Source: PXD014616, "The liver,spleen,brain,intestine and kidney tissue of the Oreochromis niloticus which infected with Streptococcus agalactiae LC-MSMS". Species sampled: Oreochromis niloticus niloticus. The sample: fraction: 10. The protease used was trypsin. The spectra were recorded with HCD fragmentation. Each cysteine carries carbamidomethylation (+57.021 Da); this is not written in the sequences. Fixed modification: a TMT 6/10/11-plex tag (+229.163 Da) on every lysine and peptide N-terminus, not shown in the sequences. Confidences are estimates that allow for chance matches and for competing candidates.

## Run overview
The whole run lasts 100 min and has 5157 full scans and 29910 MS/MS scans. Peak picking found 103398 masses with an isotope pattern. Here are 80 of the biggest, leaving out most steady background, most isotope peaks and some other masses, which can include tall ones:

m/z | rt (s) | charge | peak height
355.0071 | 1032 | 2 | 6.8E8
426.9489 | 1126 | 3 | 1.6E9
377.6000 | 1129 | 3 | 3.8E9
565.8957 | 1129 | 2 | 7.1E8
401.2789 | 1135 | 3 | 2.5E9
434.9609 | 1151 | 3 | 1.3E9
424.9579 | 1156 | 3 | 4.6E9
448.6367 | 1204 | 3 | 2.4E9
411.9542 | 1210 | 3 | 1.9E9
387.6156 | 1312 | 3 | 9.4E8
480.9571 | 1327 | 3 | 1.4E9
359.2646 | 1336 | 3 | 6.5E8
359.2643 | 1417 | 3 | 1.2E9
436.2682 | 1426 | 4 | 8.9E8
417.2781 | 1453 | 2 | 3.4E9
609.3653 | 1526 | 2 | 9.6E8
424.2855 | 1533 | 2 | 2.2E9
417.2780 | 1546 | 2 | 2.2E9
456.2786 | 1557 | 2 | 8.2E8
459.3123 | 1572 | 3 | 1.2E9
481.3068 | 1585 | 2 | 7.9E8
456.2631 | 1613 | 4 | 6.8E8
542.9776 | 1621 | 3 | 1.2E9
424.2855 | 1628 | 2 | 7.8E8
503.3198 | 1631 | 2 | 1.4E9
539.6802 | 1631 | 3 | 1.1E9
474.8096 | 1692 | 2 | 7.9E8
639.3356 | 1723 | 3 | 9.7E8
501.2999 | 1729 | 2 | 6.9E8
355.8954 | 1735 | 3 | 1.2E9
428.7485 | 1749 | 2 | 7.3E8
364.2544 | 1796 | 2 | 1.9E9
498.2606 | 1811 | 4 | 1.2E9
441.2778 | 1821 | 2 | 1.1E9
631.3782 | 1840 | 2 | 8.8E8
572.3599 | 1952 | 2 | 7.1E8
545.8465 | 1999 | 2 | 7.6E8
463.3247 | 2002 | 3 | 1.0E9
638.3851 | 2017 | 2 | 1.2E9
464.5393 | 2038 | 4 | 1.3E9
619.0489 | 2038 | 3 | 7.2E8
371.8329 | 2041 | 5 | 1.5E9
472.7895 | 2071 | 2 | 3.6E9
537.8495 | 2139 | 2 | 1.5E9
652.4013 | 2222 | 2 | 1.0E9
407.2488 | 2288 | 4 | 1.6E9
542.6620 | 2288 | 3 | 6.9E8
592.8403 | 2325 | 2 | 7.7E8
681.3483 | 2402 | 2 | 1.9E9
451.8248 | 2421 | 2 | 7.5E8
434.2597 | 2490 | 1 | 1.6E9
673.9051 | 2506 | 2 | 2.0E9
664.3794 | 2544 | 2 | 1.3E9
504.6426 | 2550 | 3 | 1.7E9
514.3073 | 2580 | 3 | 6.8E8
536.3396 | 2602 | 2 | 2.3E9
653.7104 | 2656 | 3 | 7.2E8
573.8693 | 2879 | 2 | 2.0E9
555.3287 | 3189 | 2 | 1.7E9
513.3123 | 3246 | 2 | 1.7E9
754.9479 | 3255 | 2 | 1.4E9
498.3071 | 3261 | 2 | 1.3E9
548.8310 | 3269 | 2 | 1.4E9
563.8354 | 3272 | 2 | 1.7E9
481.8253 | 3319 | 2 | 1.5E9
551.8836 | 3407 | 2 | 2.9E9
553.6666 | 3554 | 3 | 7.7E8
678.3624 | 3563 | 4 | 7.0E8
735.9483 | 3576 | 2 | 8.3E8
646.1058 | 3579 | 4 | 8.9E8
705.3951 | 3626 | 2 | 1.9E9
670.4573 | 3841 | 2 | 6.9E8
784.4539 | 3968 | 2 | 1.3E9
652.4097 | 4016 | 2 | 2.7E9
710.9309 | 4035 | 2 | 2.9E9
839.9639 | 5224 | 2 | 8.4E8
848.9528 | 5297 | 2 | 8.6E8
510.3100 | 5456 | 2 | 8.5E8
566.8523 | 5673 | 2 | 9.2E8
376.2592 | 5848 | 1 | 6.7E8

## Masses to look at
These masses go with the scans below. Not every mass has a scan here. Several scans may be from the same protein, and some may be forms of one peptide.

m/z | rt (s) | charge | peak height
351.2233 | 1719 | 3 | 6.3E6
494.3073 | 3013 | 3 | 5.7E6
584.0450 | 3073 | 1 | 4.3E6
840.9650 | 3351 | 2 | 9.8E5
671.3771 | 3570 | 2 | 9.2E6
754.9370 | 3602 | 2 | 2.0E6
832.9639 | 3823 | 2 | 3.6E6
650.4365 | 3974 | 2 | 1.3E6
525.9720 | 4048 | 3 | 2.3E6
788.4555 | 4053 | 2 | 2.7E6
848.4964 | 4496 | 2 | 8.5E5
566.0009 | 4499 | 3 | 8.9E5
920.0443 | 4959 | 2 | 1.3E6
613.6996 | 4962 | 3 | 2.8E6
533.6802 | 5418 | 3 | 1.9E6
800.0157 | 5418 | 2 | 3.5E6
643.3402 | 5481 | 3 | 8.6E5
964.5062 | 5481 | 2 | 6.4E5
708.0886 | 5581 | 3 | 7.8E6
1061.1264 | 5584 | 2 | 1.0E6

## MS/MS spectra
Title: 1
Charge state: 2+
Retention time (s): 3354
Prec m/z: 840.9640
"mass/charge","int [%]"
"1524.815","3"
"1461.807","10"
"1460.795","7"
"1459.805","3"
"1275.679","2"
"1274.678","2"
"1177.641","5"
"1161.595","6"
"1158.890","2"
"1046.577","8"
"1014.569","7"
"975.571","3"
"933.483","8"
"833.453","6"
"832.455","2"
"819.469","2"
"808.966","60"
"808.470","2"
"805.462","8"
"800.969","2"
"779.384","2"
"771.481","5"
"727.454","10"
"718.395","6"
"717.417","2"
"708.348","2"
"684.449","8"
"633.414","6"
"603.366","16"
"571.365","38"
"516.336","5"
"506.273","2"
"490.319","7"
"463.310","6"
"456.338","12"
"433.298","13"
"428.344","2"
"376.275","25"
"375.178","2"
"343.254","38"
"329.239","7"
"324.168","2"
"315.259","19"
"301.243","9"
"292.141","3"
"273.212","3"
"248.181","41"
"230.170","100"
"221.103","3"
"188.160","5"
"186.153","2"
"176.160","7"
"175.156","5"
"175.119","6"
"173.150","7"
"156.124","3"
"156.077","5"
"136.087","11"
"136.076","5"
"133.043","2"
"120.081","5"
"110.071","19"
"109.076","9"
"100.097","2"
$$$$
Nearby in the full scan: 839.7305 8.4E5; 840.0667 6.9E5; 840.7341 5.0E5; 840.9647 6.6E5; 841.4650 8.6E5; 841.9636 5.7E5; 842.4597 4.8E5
Likeliest peptide: IIDISQDSM[+15.9949]GK, 99%
Assigned peaks:
m/z 230.17: whole tag
m/z 808.97: parent-CH4SO 2+
m/z 343.25: b1
m/z 571.37: b3
m/z 376.28: y1
m/z 315.26: a1
m/z 603.37: y4-CH4SO
m/z 433.30: y2
m/z 456.34: b2
m/z 933.48: y7-CH4SO
m/z 684.45: b4
m/z 1014.57: b7
m/z 1161.60: y9-CH4SO
m/z 718.40: y5-CH4SO
m/z 771.48: b5
m/z 516.34: y3-CH4SO
m/z 428.34: a2
m/z 1275.68: y10-CH4SO isotope
m/z 832.46: parent-NH3 2+
m/z 1274.68: y10-CH4SO

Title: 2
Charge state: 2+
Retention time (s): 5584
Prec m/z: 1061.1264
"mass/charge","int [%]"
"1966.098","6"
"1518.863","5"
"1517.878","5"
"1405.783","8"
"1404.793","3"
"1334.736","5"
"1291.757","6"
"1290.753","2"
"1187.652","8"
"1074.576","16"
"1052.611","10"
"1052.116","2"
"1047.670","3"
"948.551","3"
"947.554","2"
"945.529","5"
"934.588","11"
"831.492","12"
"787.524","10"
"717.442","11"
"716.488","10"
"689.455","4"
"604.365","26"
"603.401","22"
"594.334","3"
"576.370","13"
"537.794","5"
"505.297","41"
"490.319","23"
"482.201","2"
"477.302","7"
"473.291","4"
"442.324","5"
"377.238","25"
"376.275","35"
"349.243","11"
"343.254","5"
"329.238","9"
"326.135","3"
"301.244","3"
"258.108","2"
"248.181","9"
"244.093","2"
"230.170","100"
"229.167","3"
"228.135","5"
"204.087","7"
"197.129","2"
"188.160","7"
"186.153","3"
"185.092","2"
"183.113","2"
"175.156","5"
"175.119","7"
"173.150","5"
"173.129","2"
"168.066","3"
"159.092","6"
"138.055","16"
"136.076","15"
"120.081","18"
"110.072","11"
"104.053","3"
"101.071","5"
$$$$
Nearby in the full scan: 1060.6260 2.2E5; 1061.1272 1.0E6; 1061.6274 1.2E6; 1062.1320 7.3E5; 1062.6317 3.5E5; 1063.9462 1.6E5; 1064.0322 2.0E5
Likeliest peptide: FQVLNNEIFAILNK, 99%
Assigned peaks:
m/z 230.17: whole tag
m/z 505.30: b2
m/z 376.28: y1
m/z 604.37: b3
m/z 377.24: b1
m/z 490.32: y2
m/z 603.40: y3
m/z 120.08: imm(F)
m/z 1074.58: b7
m/z 576.37: a3
m/z 831.49: b5
m/z 717.44: b4
m/z 349.24: a1
m/z 934.59: y6
m/z 716.49: y4
m/z 787.52: y5
m/z 1052.61: parent-NH3 2+
m/z 1405.78: b10
m/z 1187.65: b8
m/z 477.30: a2
m/z 1517.88: y11
m/z 101.07: imm(Q)
m/z 1334.74: b9
m/z 228.14: internal QV
m/z 945.53: b6
m/z 1518.86: b11
m/z 689.46: a4
m/z 473.29: y2-NH3
m/z 1047.67: y7
m/z 1404.79: y10
m/z 1290.75: y9
m/z 1052.12: parent-H2O 2+
m/z 244.09: internal NE

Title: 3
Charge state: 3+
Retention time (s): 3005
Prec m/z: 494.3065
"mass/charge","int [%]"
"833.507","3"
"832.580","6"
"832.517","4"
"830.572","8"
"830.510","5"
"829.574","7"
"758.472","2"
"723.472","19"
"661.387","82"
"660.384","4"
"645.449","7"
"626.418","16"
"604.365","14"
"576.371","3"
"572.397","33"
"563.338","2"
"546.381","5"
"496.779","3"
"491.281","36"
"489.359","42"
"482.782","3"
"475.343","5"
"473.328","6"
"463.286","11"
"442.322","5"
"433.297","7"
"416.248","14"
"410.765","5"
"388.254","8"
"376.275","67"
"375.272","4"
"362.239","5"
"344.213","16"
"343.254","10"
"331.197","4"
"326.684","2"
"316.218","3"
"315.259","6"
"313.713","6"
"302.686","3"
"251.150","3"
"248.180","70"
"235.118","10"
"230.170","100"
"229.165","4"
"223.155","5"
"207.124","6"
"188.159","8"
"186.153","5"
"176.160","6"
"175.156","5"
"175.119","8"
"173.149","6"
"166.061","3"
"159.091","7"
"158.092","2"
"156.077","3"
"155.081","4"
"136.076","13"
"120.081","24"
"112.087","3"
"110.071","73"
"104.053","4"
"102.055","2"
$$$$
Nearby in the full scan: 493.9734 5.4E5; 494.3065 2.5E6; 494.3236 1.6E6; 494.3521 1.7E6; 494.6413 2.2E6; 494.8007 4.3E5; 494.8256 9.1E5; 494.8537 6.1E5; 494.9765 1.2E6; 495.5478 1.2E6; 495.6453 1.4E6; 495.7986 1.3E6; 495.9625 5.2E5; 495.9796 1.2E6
Likeliest peptide: NFLGPPHIK, 99%
Assigned peaks:
m/z 230.17: whole tag
m/z 661.39: b4
m/z 110.07: imm(H)
m/z 376.28: y1
m/z 489.36: y2
m/z 491.28: b2
m/z 120.08: imm(F)
m/z 723.47: y4
m/z 626.42: y3
m/z 344.21: b1
m/z 604.37: b3
m/z 463.29: a2
m/z 235.12: internal PH
m/z 313.71: y3 2+
m/z 207.12: internal PH-CO
m/z 410.77: y5 2+
m/z 362.24: y4 2+
m/z 223.16: internal HI-CO
m/z 155.08: internal GP
m/z 251.15: internal HI
m/z 316.22: a1
m/z 576.37: a3
m/z 496.78: b7 2+

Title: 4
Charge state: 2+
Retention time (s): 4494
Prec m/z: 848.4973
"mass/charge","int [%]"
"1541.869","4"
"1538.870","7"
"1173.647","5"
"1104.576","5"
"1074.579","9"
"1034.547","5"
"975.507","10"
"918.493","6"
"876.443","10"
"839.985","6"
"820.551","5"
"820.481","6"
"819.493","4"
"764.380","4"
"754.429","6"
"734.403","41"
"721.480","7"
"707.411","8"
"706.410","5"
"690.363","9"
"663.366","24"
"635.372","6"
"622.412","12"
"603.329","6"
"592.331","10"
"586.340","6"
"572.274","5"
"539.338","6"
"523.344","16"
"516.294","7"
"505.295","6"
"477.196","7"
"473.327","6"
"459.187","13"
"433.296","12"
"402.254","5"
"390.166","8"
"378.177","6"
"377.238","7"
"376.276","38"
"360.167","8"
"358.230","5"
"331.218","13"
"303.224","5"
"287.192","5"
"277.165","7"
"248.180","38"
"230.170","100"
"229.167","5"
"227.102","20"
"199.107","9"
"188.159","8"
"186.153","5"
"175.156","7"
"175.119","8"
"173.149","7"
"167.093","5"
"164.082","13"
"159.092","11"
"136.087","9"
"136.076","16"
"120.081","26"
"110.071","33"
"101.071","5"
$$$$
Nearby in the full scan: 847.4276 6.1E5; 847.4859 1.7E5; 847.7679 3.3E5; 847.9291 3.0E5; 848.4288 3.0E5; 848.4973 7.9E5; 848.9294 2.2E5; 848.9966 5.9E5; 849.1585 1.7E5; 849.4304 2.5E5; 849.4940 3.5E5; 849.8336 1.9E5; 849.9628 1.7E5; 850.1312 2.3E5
Likeliest peptide: TANSSWVVVFK, 99%
Assigned peaks:
m/z 230.17: whole tag
m/z 376.28: y1
m/z 120.08: imm(F)
m/z 523.34: y2
m/z 331.22: b1
m/z 622.41: y3
m/z 159.09: imm(W)
m/z 975.51: b7
m/z 876.44: b6
m/z 1074.58: b8
m/z 690.36: b5
m/z 721.48: y4
m/z 516.29: b3
m/z 603.33: b4
m/z 839.99: parent-NH3 2+
m/z 402.25: b2
m/z 1173.65: b9
m/z 303.22: a1
m/z 820.55: y5

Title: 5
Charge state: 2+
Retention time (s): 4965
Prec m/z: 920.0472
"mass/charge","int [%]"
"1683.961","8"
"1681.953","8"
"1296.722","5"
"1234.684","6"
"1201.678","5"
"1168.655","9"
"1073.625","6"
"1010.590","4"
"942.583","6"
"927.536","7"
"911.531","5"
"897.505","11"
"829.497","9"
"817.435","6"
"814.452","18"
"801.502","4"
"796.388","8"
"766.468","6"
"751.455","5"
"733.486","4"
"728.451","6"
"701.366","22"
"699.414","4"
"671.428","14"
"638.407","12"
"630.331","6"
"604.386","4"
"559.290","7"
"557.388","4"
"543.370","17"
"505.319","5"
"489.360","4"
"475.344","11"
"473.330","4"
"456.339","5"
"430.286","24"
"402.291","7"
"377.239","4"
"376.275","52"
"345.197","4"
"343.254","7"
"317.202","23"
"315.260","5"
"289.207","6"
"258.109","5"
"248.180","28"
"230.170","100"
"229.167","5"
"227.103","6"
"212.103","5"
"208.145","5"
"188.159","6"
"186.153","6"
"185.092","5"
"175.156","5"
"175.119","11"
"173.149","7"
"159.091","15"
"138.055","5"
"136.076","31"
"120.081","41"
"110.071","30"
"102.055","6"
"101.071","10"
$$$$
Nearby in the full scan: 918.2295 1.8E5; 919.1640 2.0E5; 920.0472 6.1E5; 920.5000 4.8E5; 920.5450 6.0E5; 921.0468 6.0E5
Likeliest peptide: SLLQGTIMQYVK, 99%
Assigned peaks:
m/z 230.17: whole tag
m/z 376.28: y1
m/z 136.08: imm(Y)
m/z 430.29: b2
m/z 317.20: b1
m/z 543.37: b3
m/z 671.43: b4
m/z 638.41: y3
m/z 897.51: y5
m/z 475.34: y2
m/z 101.07: imm(Q)
m/z 1168.66: y8
m/z 829.50: b6
m/z 402.29: a2
m/z 289.21: a1
m/z 766.47: y4
m/z 728.45: b5
m/z 942.58: b7
m/z 1073.63: b8
m/z 911.53: parent-NH3 2+
m/z 1201.68: b9
m/z 1296.72: y9
m/z 1010.59: y6
m/z 801.50: a6

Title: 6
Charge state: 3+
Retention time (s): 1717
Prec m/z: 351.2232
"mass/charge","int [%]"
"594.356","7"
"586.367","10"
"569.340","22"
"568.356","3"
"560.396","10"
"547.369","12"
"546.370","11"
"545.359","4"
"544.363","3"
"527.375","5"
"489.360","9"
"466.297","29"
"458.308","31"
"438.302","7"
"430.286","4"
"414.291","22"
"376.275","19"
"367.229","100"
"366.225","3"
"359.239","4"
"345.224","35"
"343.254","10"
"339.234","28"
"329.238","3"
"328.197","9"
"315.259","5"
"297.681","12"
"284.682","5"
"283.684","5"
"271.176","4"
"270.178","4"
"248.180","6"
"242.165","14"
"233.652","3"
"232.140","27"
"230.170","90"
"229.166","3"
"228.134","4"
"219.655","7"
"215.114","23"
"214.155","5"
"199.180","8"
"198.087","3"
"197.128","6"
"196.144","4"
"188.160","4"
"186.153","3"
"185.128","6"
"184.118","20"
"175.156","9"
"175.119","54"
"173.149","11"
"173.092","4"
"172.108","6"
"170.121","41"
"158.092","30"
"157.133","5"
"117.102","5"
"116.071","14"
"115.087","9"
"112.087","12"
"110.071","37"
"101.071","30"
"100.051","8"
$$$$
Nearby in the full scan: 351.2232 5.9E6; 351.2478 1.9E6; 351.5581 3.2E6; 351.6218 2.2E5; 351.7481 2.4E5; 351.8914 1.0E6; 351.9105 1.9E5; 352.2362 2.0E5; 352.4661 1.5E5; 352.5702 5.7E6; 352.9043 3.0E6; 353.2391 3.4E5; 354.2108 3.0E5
Likeliest peptide: HVQLLGR, 99%
Assigned peaks:
m/z 367.23: b1
m/z 230.17: whole tag
m/z 175.12: y1
m/z 110.07: imm(H)
m/z 345.22: y3
m/z 458.31: y4
m/z 101.07: imm(Q)
m/z 158.09: y1-NH3
m/z 466.30: b2
m/z 339.23: a1
m/z 232.14: y2
m/z 215.11: y2-NH3
m/z 569.34: y5-NH3
m/z 184.12: b1 2+
m/z 112.09: imm(R-NH3)
m/z 297.68: b3 2+
m/z 586.37: y5
m/z 328.20: y3-NH3
m/z 594.36: b3
m/z 438.30: a2
m/z 228.13: internal VQ
m/z 233.65: b2 2+

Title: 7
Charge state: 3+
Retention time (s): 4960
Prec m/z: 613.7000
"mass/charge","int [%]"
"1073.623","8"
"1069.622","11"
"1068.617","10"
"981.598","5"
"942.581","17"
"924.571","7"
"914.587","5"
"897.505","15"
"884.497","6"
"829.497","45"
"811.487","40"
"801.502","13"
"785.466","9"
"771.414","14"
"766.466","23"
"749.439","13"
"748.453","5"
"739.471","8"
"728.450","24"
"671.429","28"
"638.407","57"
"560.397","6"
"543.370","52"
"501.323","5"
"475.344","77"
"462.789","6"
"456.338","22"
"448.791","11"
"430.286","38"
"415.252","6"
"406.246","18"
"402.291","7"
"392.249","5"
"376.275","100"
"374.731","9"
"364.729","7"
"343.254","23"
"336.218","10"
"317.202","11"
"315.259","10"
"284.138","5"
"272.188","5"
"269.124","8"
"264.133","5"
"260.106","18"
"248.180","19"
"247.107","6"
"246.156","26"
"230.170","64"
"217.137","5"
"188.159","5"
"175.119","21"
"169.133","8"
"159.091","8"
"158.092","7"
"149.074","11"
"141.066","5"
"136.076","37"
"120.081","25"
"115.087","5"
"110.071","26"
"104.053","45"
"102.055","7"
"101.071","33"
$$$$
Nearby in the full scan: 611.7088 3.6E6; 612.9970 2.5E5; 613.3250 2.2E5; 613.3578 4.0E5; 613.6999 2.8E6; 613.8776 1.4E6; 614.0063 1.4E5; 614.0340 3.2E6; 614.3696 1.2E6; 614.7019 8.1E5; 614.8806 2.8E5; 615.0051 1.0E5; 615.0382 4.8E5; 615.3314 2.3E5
Same neutral mass as scan 5, at another charge and at about the same time. The peaks in common include that scan's b6, b7, b8, y1, y2, y3, y4 and y5.
Likeliest peptide: SLLQGTIMQYVK, 99%
Assigned peaks:
m/z 376.28: y1
m/z 475.34: y2
m/z 230.17: whole tag
m/z 638.41: y3
m/z 543.37: b3
m/z 829.50: b6
m/z 104.05: imm(M)
m/z 811.49: b6-H2O
m/z 430.29: b2
m/z 136.08: imm(Y)
m/z 101.07: imm(Q)
m/z 671.43: b4
m/z 728.45: b5
m/z 766.47: y4
m/z 260.11: internal MQ
m/z 942.58: b7
m/z 897.51: y5
m/z 801.50: a6
m/z 749.44: y4-NH3
m/z 317.20: b1
m/z 1073.62: b8
m/z 924.57: b7-H2O
m/z 402.29: a2
m/z 914.59: a7
m/z 748.45: y4-H2O

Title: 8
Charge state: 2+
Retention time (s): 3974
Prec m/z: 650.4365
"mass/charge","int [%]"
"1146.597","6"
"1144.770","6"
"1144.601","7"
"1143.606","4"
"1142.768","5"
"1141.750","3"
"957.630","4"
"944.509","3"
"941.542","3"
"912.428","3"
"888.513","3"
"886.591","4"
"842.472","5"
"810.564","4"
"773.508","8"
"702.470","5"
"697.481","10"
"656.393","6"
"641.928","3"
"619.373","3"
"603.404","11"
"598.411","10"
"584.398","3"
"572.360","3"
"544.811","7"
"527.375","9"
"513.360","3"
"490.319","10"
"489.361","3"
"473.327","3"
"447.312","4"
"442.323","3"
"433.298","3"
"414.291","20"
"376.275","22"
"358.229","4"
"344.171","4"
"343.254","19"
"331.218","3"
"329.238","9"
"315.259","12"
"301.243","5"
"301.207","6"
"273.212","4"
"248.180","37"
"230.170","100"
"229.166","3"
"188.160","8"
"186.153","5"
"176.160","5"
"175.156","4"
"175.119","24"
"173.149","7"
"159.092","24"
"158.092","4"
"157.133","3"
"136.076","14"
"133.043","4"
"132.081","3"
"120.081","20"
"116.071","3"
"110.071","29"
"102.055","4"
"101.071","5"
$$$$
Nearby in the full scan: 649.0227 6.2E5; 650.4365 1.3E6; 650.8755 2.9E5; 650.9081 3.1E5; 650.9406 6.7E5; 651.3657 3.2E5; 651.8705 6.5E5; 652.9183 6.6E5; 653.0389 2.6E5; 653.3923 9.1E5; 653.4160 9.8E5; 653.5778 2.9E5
Likeliest peptide: LAIAVLNK, 90%
Assigned peaks:
m/z 230.17: whole tag
m/z 376.28: y1
m/z 414.29: b2
m/z 343.25: b1
m/z 315.26: a1
m/z 603.40: y3
m/z 490.32: y2
m/z 598.41: b4
m/z 697.48: b5
m/z 527.38: b3
m/z 773.51: y5
m/z 702.47: y4
m/z 810.56: b6
m/z 957.63: y7
m/z 886.59: y6
m/z 641.93: parent-NH3 2+

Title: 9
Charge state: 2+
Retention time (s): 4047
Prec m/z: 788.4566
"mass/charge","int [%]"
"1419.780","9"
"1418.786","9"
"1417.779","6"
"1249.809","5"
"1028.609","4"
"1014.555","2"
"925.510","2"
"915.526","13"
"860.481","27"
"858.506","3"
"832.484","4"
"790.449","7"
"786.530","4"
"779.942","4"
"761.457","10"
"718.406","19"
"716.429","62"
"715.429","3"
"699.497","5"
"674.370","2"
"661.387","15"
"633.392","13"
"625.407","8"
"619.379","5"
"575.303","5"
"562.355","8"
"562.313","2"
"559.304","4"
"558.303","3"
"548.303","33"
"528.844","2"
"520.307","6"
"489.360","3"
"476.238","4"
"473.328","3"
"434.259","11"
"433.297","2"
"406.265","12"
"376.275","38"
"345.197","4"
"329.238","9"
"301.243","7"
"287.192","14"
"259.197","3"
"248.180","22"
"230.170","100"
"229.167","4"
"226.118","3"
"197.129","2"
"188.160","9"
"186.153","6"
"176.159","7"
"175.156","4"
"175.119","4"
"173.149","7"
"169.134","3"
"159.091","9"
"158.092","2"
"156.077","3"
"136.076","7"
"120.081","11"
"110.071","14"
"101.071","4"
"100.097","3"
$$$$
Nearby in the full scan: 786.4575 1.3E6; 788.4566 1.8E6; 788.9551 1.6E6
Likeliest peptide: GFNIGAAPGWK, 99%
Assigned peaks:
m/z 230.17: whole tag
m/z 716.43: y4
m/z 376.28: y1
m/z 548.30: b3
m/z 860.48: b7
m/z 718.41: b5
m/z 661.39: b4
m/z 287.19: b1
m/z 633.39: a4
m/z 915.53: y7
m/z 406.27: a2
m/z 120.08: imm(F)
m/z 434.26: b2
m/z 159.09: imm(W)
m/z 562.36: y2
m/z 520.31: a3
m/z 619.38: y3
m/z 832.48: a7
m/z 1028.61: y8
m/z 779.94: parent-NH3 2+
m/z 858.51: y6
m/z 259.20: a1
m/z 226.12: internal APG
m/z 1014.56: b9

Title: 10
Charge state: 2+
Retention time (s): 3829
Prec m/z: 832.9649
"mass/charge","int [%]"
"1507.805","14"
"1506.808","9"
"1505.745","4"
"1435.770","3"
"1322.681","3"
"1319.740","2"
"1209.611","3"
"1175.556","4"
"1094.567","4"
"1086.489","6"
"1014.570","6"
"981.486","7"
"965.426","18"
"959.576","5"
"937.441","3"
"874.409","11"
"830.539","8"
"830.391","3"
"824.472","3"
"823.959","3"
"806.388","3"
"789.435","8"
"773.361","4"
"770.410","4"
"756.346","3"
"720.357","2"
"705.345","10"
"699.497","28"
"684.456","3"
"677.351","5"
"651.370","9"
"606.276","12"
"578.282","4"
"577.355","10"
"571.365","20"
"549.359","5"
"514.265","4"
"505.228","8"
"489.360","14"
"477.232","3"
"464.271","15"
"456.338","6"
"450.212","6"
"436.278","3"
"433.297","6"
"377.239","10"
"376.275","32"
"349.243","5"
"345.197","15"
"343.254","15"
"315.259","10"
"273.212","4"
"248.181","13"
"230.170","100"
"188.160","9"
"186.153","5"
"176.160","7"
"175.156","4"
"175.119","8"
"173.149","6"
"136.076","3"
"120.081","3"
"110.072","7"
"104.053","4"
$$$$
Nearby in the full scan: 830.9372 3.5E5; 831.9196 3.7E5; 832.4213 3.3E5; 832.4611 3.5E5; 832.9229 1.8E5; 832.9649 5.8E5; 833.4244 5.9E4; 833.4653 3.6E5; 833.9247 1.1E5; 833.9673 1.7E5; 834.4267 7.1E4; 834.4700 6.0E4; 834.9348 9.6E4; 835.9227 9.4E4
Relative to scan 1, this peptide measures about 16.00 Da lighter. Shared peaks include scan 1's b1, b2, b3, b7, y1 and y2.
Likeliest peptide: IIDISQDSMGK, 95%
Assigned peaks:
m/z 230.17: whole tag
m/z 376.28: y1
m/z 571.37: b3
m/z 343.25: b1
m/z 315.26: a1
m/z 651.37: y4
m/z 981.49: y7
m/z 456.34: b2
m/z 1014.57: b7
m/z 433.30: y2
m/z 1094.57: y8
m/z 104.05: imm(M)
m/z 823.96: parent-H2O 2+
m/z 1322.68: y10

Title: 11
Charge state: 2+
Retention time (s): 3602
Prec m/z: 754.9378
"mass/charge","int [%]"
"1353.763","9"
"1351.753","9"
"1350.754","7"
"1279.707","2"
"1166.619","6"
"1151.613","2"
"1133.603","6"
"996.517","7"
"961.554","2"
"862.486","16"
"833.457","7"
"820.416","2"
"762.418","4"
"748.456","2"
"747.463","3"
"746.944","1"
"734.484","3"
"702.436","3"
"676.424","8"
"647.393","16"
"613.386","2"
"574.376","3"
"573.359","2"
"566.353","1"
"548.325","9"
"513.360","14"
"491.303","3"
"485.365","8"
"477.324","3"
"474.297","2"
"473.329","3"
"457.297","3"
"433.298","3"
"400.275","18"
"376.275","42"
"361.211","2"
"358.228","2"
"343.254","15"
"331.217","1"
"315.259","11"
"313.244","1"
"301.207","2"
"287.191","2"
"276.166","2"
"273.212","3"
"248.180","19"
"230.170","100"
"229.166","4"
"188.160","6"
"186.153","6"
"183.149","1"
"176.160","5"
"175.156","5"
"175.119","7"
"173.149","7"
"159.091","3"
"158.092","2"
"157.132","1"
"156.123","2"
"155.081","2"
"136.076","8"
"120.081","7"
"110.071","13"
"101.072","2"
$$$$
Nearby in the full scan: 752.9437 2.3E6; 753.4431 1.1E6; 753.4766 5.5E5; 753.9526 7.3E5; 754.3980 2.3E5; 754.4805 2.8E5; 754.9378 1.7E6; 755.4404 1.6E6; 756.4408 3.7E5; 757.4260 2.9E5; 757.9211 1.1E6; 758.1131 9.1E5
Likeliest peptide: LGIYADVGDK, 99%
Assigned peaks:
m/z 230.17: whole tag
m/z 376.28: y1
m/z 400.28: b2
m/z 647.39: y4
m/z 862.49: b6
m/z 343.25: b1
m/z 513.36: b3
m/z 315.26: a1
m/z 548.33: y3
m/z 676.42: b4
m/z 485.37: a3
m/z 136.08: imm(Y)
m/z 996.52: y7
m/z 833.46: y6
m/z 1133.60: b9
m/z 1166.62: y9
m/z 762.42: y5
m/z 747.46: b5
m/z 491.30: y2
m/z 961.55: b7

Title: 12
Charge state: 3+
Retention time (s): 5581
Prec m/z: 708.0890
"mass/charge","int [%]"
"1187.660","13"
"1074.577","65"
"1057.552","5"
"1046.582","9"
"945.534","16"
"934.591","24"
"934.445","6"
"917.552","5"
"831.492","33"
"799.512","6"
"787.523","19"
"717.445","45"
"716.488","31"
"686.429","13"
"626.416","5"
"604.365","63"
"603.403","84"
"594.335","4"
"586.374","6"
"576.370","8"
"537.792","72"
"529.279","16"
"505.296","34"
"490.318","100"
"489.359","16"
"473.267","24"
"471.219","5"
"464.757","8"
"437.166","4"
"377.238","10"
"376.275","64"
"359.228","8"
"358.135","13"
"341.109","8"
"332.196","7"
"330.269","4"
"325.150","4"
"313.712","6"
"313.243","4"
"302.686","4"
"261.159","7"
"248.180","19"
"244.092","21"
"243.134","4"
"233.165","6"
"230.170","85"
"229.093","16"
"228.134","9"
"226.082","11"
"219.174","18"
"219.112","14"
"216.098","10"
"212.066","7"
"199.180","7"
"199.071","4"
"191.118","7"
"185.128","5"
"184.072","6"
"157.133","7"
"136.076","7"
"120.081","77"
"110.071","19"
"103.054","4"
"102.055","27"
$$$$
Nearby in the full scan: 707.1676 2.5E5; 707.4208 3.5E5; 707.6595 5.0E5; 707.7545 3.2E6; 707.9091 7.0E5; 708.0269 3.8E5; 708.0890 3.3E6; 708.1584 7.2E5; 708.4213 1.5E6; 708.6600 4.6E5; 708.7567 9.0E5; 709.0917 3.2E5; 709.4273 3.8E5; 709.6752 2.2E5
Likeliest peptide: FQVLNNEIFAILNK with an M+1 precursor, 99%
Assigned peaks:
m/z 490.32: y2
m/z 230.17: whole tag
m/z 603.40: y3
m/z 120.08: imm(F)
m/z 1074.58: b7
m/z 376.28: y1
m/z 604.37: b3
m/z 717.45: b4
m/z 505.30: b2
m/z 831.49: b5
m/z 716.49: y4
m/z 102.06: imm(E)
m/z 934.59: y6
m/z 244.09: internal NE
m/z 787.52: y5
m/z 945.53: b6
m/z 229.09: internal NN
m/z 219.11: internal FA
m/z 1187.66: b8
m/z 358.14: internal NNE
m/z 226.08: internal NE-H2O
m/z 216.10: internal NE-CO
m/z 377.24: b1
m/z 228.13: internal QV
m/z 1046.58: a7
m/z 576.37: a3
m/z 157.13: internal AI-CO
m/z 332.20: internal IFA
m/z 261.16: internal IF
m/z 191.12: internal FA-CO
m/z 233.17: internal IF-CO
m/z 586.37: y3-NH3
m/z 471.22: internal LNNE
m/z 1057.55: b7-NH3
m/z 185.13: internal AI
m/z 243.13: internal EI

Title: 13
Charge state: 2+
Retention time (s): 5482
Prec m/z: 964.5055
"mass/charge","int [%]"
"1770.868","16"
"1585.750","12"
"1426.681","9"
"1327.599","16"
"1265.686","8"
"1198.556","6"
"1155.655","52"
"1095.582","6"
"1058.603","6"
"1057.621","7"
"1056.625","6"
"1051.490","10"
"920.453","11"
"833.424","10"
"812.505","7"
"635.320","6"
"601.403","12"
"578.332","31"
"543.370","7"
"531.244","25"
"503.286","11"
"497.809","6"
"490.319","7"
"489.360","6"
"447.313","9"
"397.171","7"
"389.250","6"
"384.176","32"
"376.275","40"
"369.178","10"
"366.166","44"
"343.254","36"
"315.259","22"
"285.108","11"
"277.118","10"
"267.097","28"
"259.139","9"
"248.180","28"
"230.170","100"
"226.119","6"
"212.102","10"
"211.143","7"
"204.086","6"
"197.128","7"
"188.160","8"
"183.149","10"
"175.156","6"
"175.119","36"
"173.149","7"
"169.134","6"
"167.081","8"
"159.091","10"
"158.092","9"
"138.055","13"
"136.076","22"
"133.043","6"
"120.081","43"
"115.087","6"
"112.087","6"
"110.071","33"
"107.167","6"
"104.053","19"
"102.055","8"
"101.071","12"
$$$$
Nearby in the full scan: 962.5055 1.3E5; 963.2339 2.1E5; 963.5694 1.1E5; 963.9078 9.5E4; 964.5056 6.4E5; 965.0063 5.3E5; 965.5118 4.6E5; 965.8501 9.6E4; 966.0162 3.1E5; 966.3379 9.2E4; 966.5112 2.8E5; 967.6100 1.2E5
Likeliest peptide: LCCGLSMFEVILTR, 99%
Assigned peaks:
m/z 230.17: whole tag
m/z 120.08: imm(F)
m/z 175.12: y1
m/z 343.25: b1
m/z 315.26: a1
m/z 104.05: imm(M)
m/z 1327.60: b9
m/z 601.40: y5
m/z 1585.75: y13
m/z 920.45: b6
m/z 503.29: b2
m/z 1051.49: b7
m/z 833.42: b5
m/z 1426.68: b10
m/z 259.14: y2-NH3
m/z 158.09: y1-NH3
m/z 102.06: imm(E)
m/z 1265.69: y11
m/z 112.09: imm(R-NH3)
m/z 1095.58: y9
m/z 1198.56: b8
m/z 133.04: imm(C(cam))
m/z 389.25: y3
m/z 635.32: a3

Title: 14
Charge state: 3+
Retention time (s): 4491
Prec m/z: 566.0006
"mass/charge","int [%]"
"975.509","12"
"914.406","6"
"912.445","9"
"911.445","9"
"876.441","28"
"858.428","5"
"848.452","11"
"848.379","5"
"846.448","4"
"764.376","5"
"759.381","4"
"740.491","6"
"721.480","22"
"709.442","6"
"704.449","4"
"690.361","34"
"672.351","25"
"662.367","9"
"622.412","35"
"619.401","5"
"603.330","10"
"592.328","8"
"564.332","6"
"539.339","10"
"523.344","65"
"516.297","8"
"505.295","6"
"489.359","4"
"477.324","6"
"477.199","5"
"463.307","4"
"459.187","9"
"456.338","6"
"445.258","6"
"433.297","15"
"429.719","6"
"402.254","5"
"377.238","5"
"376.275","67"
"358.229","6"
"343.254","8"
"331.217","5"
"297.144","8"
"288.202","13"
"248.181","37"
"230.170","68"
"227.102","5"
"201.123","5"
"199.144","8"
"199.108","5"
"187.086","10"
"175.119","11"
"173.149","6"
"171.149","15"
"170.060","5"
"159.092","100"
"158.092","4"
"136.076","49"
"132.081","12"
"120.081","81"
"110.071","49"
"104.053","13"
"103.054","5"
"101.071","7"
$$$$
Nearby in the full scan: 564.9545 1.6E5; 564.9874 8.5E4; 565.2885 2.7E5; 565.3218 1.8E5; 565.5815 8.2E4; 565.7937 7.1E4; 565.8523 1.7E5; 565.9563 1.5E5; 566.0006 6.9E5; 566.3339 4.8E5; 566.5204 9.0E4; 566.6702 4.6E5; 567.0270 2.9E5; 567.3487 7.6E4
Same neutral mass as scan 4, at another charge and at about the same time. Recurring here: scan 4's b4, b5, b6, b7, y1, y2, y3 and y4.
Likeliest peptide: TANSSWVVVFK, 99%
Assigned peaks:
m/z 159.09: imm(W)
m/z 120.08: imm(F)
m/z 230.17: whole tag
m/z 376.28: y1
m/z 523.34: y2
m/z 622.41: y3
m/z 690.36: b5
m/z 876.44: b6
m/z 672.35: b5-H2O
m/z 721.48: y4
m/z 171.15: internal VV-CO
m/z 975.51: b7
m/z 603.33: b4
m/z 662.37: a5
m/z 199.14: internal VV
m/z 516.30: b3
m/z 858.43: b6-H2O
m/z 402.25: b2
m/z 331.22: b1
m/z 704.45: y4-NH3

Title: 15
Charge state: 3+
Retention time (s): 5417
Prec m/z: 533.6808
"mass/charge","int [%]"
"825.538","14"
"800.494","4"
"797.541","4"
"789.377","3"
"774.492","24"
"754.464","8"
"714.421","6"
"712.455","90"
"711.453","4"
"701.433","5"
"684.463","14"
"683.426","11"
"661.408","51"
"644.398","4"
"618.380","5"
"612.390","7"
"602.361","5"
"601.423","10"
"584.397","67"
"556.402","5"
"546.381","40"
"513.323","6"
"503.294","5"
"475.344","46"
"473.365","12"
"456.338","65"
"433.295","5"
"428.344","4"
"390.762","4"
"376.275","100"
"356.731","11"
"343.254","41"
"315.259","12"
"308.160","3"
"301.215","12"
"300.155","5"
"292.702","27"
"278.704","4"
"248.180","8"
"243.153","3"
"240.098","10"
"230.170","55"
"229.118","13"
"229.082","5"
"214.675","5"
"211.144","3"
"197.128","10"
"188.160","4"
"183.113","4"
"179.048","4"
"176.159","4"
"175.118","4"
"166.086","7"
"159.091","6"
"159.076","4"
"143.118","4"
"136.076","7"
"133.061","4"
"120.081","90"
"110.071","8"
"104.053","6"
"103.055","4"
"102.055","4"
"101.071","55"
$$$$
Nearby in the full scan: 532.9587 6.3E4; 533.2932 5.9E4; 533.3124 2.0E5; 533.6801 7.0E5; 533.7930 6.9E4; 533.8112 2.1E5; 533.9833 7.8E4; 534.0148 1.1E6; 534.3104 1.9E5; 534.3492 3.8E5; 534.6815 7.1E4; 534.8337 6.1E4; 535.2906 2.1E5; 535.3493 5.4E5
Likeliest peptide: LIQQILDAVK, 99%
Assigned peaks:
m/z 376.28: y1
m/z 712.46: b4
m/z 584.40: b3
m/z 456.34: b2
m/z 230.17: whole tag
m/z 101.07: imm(Q)
m/z 661.41: y4
m/z 475.34: y2
m/z 343.25: b1
m/z 546.38: y3
m/z 774.49: y5
m/z 825.54: b5
m/z 684.46: a4
m/z 229.12: internal LD
m/z 315.26: a1
m/z 556.40: a3
m/z 300.16: internal LDA
m/z 428.34: a2
m/z 797.54: a5

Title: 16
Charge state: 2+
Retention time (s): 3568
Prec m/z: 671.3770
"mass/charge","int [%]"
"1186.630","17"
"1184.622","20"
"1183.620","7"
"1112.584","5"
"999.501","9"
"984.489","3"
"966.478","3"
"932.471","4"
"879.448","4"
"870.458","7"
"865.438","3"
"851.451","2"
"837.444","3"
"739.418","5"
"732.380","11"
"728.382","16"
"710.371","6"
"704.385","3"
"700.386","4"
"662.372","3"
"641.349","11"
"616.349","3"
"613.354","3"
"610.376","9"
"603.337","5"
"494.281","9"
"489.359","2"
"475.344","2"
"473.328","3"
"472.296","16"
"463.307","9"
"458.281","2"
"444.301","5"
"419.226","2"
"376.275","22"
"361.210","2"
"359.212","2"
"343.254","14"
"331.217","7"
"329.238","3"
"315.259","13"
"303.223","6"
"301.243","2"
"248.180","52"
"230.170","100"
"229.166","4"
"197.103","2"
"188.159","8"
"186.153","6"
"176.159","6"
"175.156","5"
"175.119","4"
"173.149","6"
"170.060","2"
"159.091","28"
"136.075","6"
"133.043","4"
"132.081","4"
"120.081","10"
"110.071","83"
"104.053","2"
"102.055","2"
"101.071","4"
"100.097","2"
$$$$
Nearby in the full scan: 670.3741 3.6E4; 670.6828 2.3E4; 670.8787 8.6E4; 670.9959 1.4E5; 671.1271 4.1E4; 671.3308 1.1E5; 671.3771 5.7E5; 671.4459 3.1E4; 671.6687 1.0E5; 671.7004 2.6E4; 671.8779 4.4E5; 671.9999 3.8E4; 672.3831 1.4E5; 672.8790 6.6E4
Likeliest peptide: IEMEFSK, 90%
Assigned peaks:
m/z 230.17: whole tag
m/z 376.28: y1
m/z 472.30: b2
m/z 343.25: b1
m/z 315.26: a1
m/z 732.38: b4
m/z 120.08: imm(F)
m/z 999.50: y6
m/z 610.38: y3
m/z 463.31: y2
m/z 870.46: y5
m/z 603.34: b3
m/z 739.42: y4
m/z 444.30: a2
m/z 879.45: b5
m/z 966.48: b6
m/z 704.39: a4
m/z 662.37: parent-H2O 2+
m/z 851.45: a5
m/z 361.21: y4-H2O 2+
m/z 102.06: imm(E)
m/z 104.05: imm(M)

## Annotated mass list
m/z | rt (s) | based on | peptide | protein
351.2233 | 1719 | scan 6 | HVQLLGR | CYFIP1
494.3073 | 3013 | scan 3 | NFLGPPHIK | CYFIP1
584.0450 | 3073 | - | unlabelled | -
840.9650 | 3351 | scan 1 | IIDISQDSM[+15.9949]GK | GLA
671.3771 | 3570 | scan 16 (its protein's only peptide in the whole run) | IEMEFSK | GUK1 (rests on one peptide)
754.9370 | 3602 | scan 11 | LGIYADVGDK | GLA
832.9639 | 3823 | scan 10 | IIDISQDSMGK | GLA
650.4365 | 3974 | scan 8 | LAIAVLNK | GLA
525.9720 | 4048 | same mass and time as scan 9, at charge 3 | GFNIGAAPGWK | GLA
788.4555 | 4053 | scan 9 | GFNIGAAPGWK | GLA
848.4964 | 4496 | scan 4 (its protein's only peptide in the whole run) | TANSSWVVVFK | si:ch211-200p22.4 (rests on one peptide)
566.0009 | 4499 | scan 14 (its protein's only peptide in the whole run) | TANSSWVVVFK | si:ch211-200p22.4 (rests on one peptide)
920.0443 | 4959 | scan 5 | SLLQGTIMQYVK | CYFIP1
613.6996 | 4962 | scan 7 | SLLQGTIMQYVK | CYFIP1
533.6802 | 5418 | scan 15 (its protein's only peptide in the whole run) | LIQQILDAVK | CAMK1 (rests on one peptide)
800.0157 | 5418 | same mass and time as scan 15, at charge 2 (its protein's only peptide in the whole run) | LIQQILDAVK | CAMK1 (rests on one peptide)
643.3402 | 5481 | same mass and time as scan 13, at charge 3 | LCCGLSMFEVILTR | CYFIP1
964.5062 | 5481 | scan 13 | LCCGLSMFEVILTR | CYFIP1
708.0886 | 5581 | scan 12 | FQVLNNEIFAILNK with an M+1 precursor | CYFIP1
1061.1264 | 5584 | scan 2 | FQVLNNEIFAILNK | CYFIP1

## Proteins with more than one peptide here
- Scans 1, 8, 9, 10 and 11: 4 peptides of Alpha-galactosidase (GLA, I3J2M7). These scans cover residues 120-129, 304-314, 337-344 and 352-362 of its 430 residues.
- Scans 2, 3, 5, 6, 7, 12 and 13: 5 peptides of Cytoplasmic FMR1-interacting protein (CYFIP1, I3JB95). These scans cover residues 770-776, 923-931, 955-966, 1102-1115 and 1227-1240 of its 1269 residues.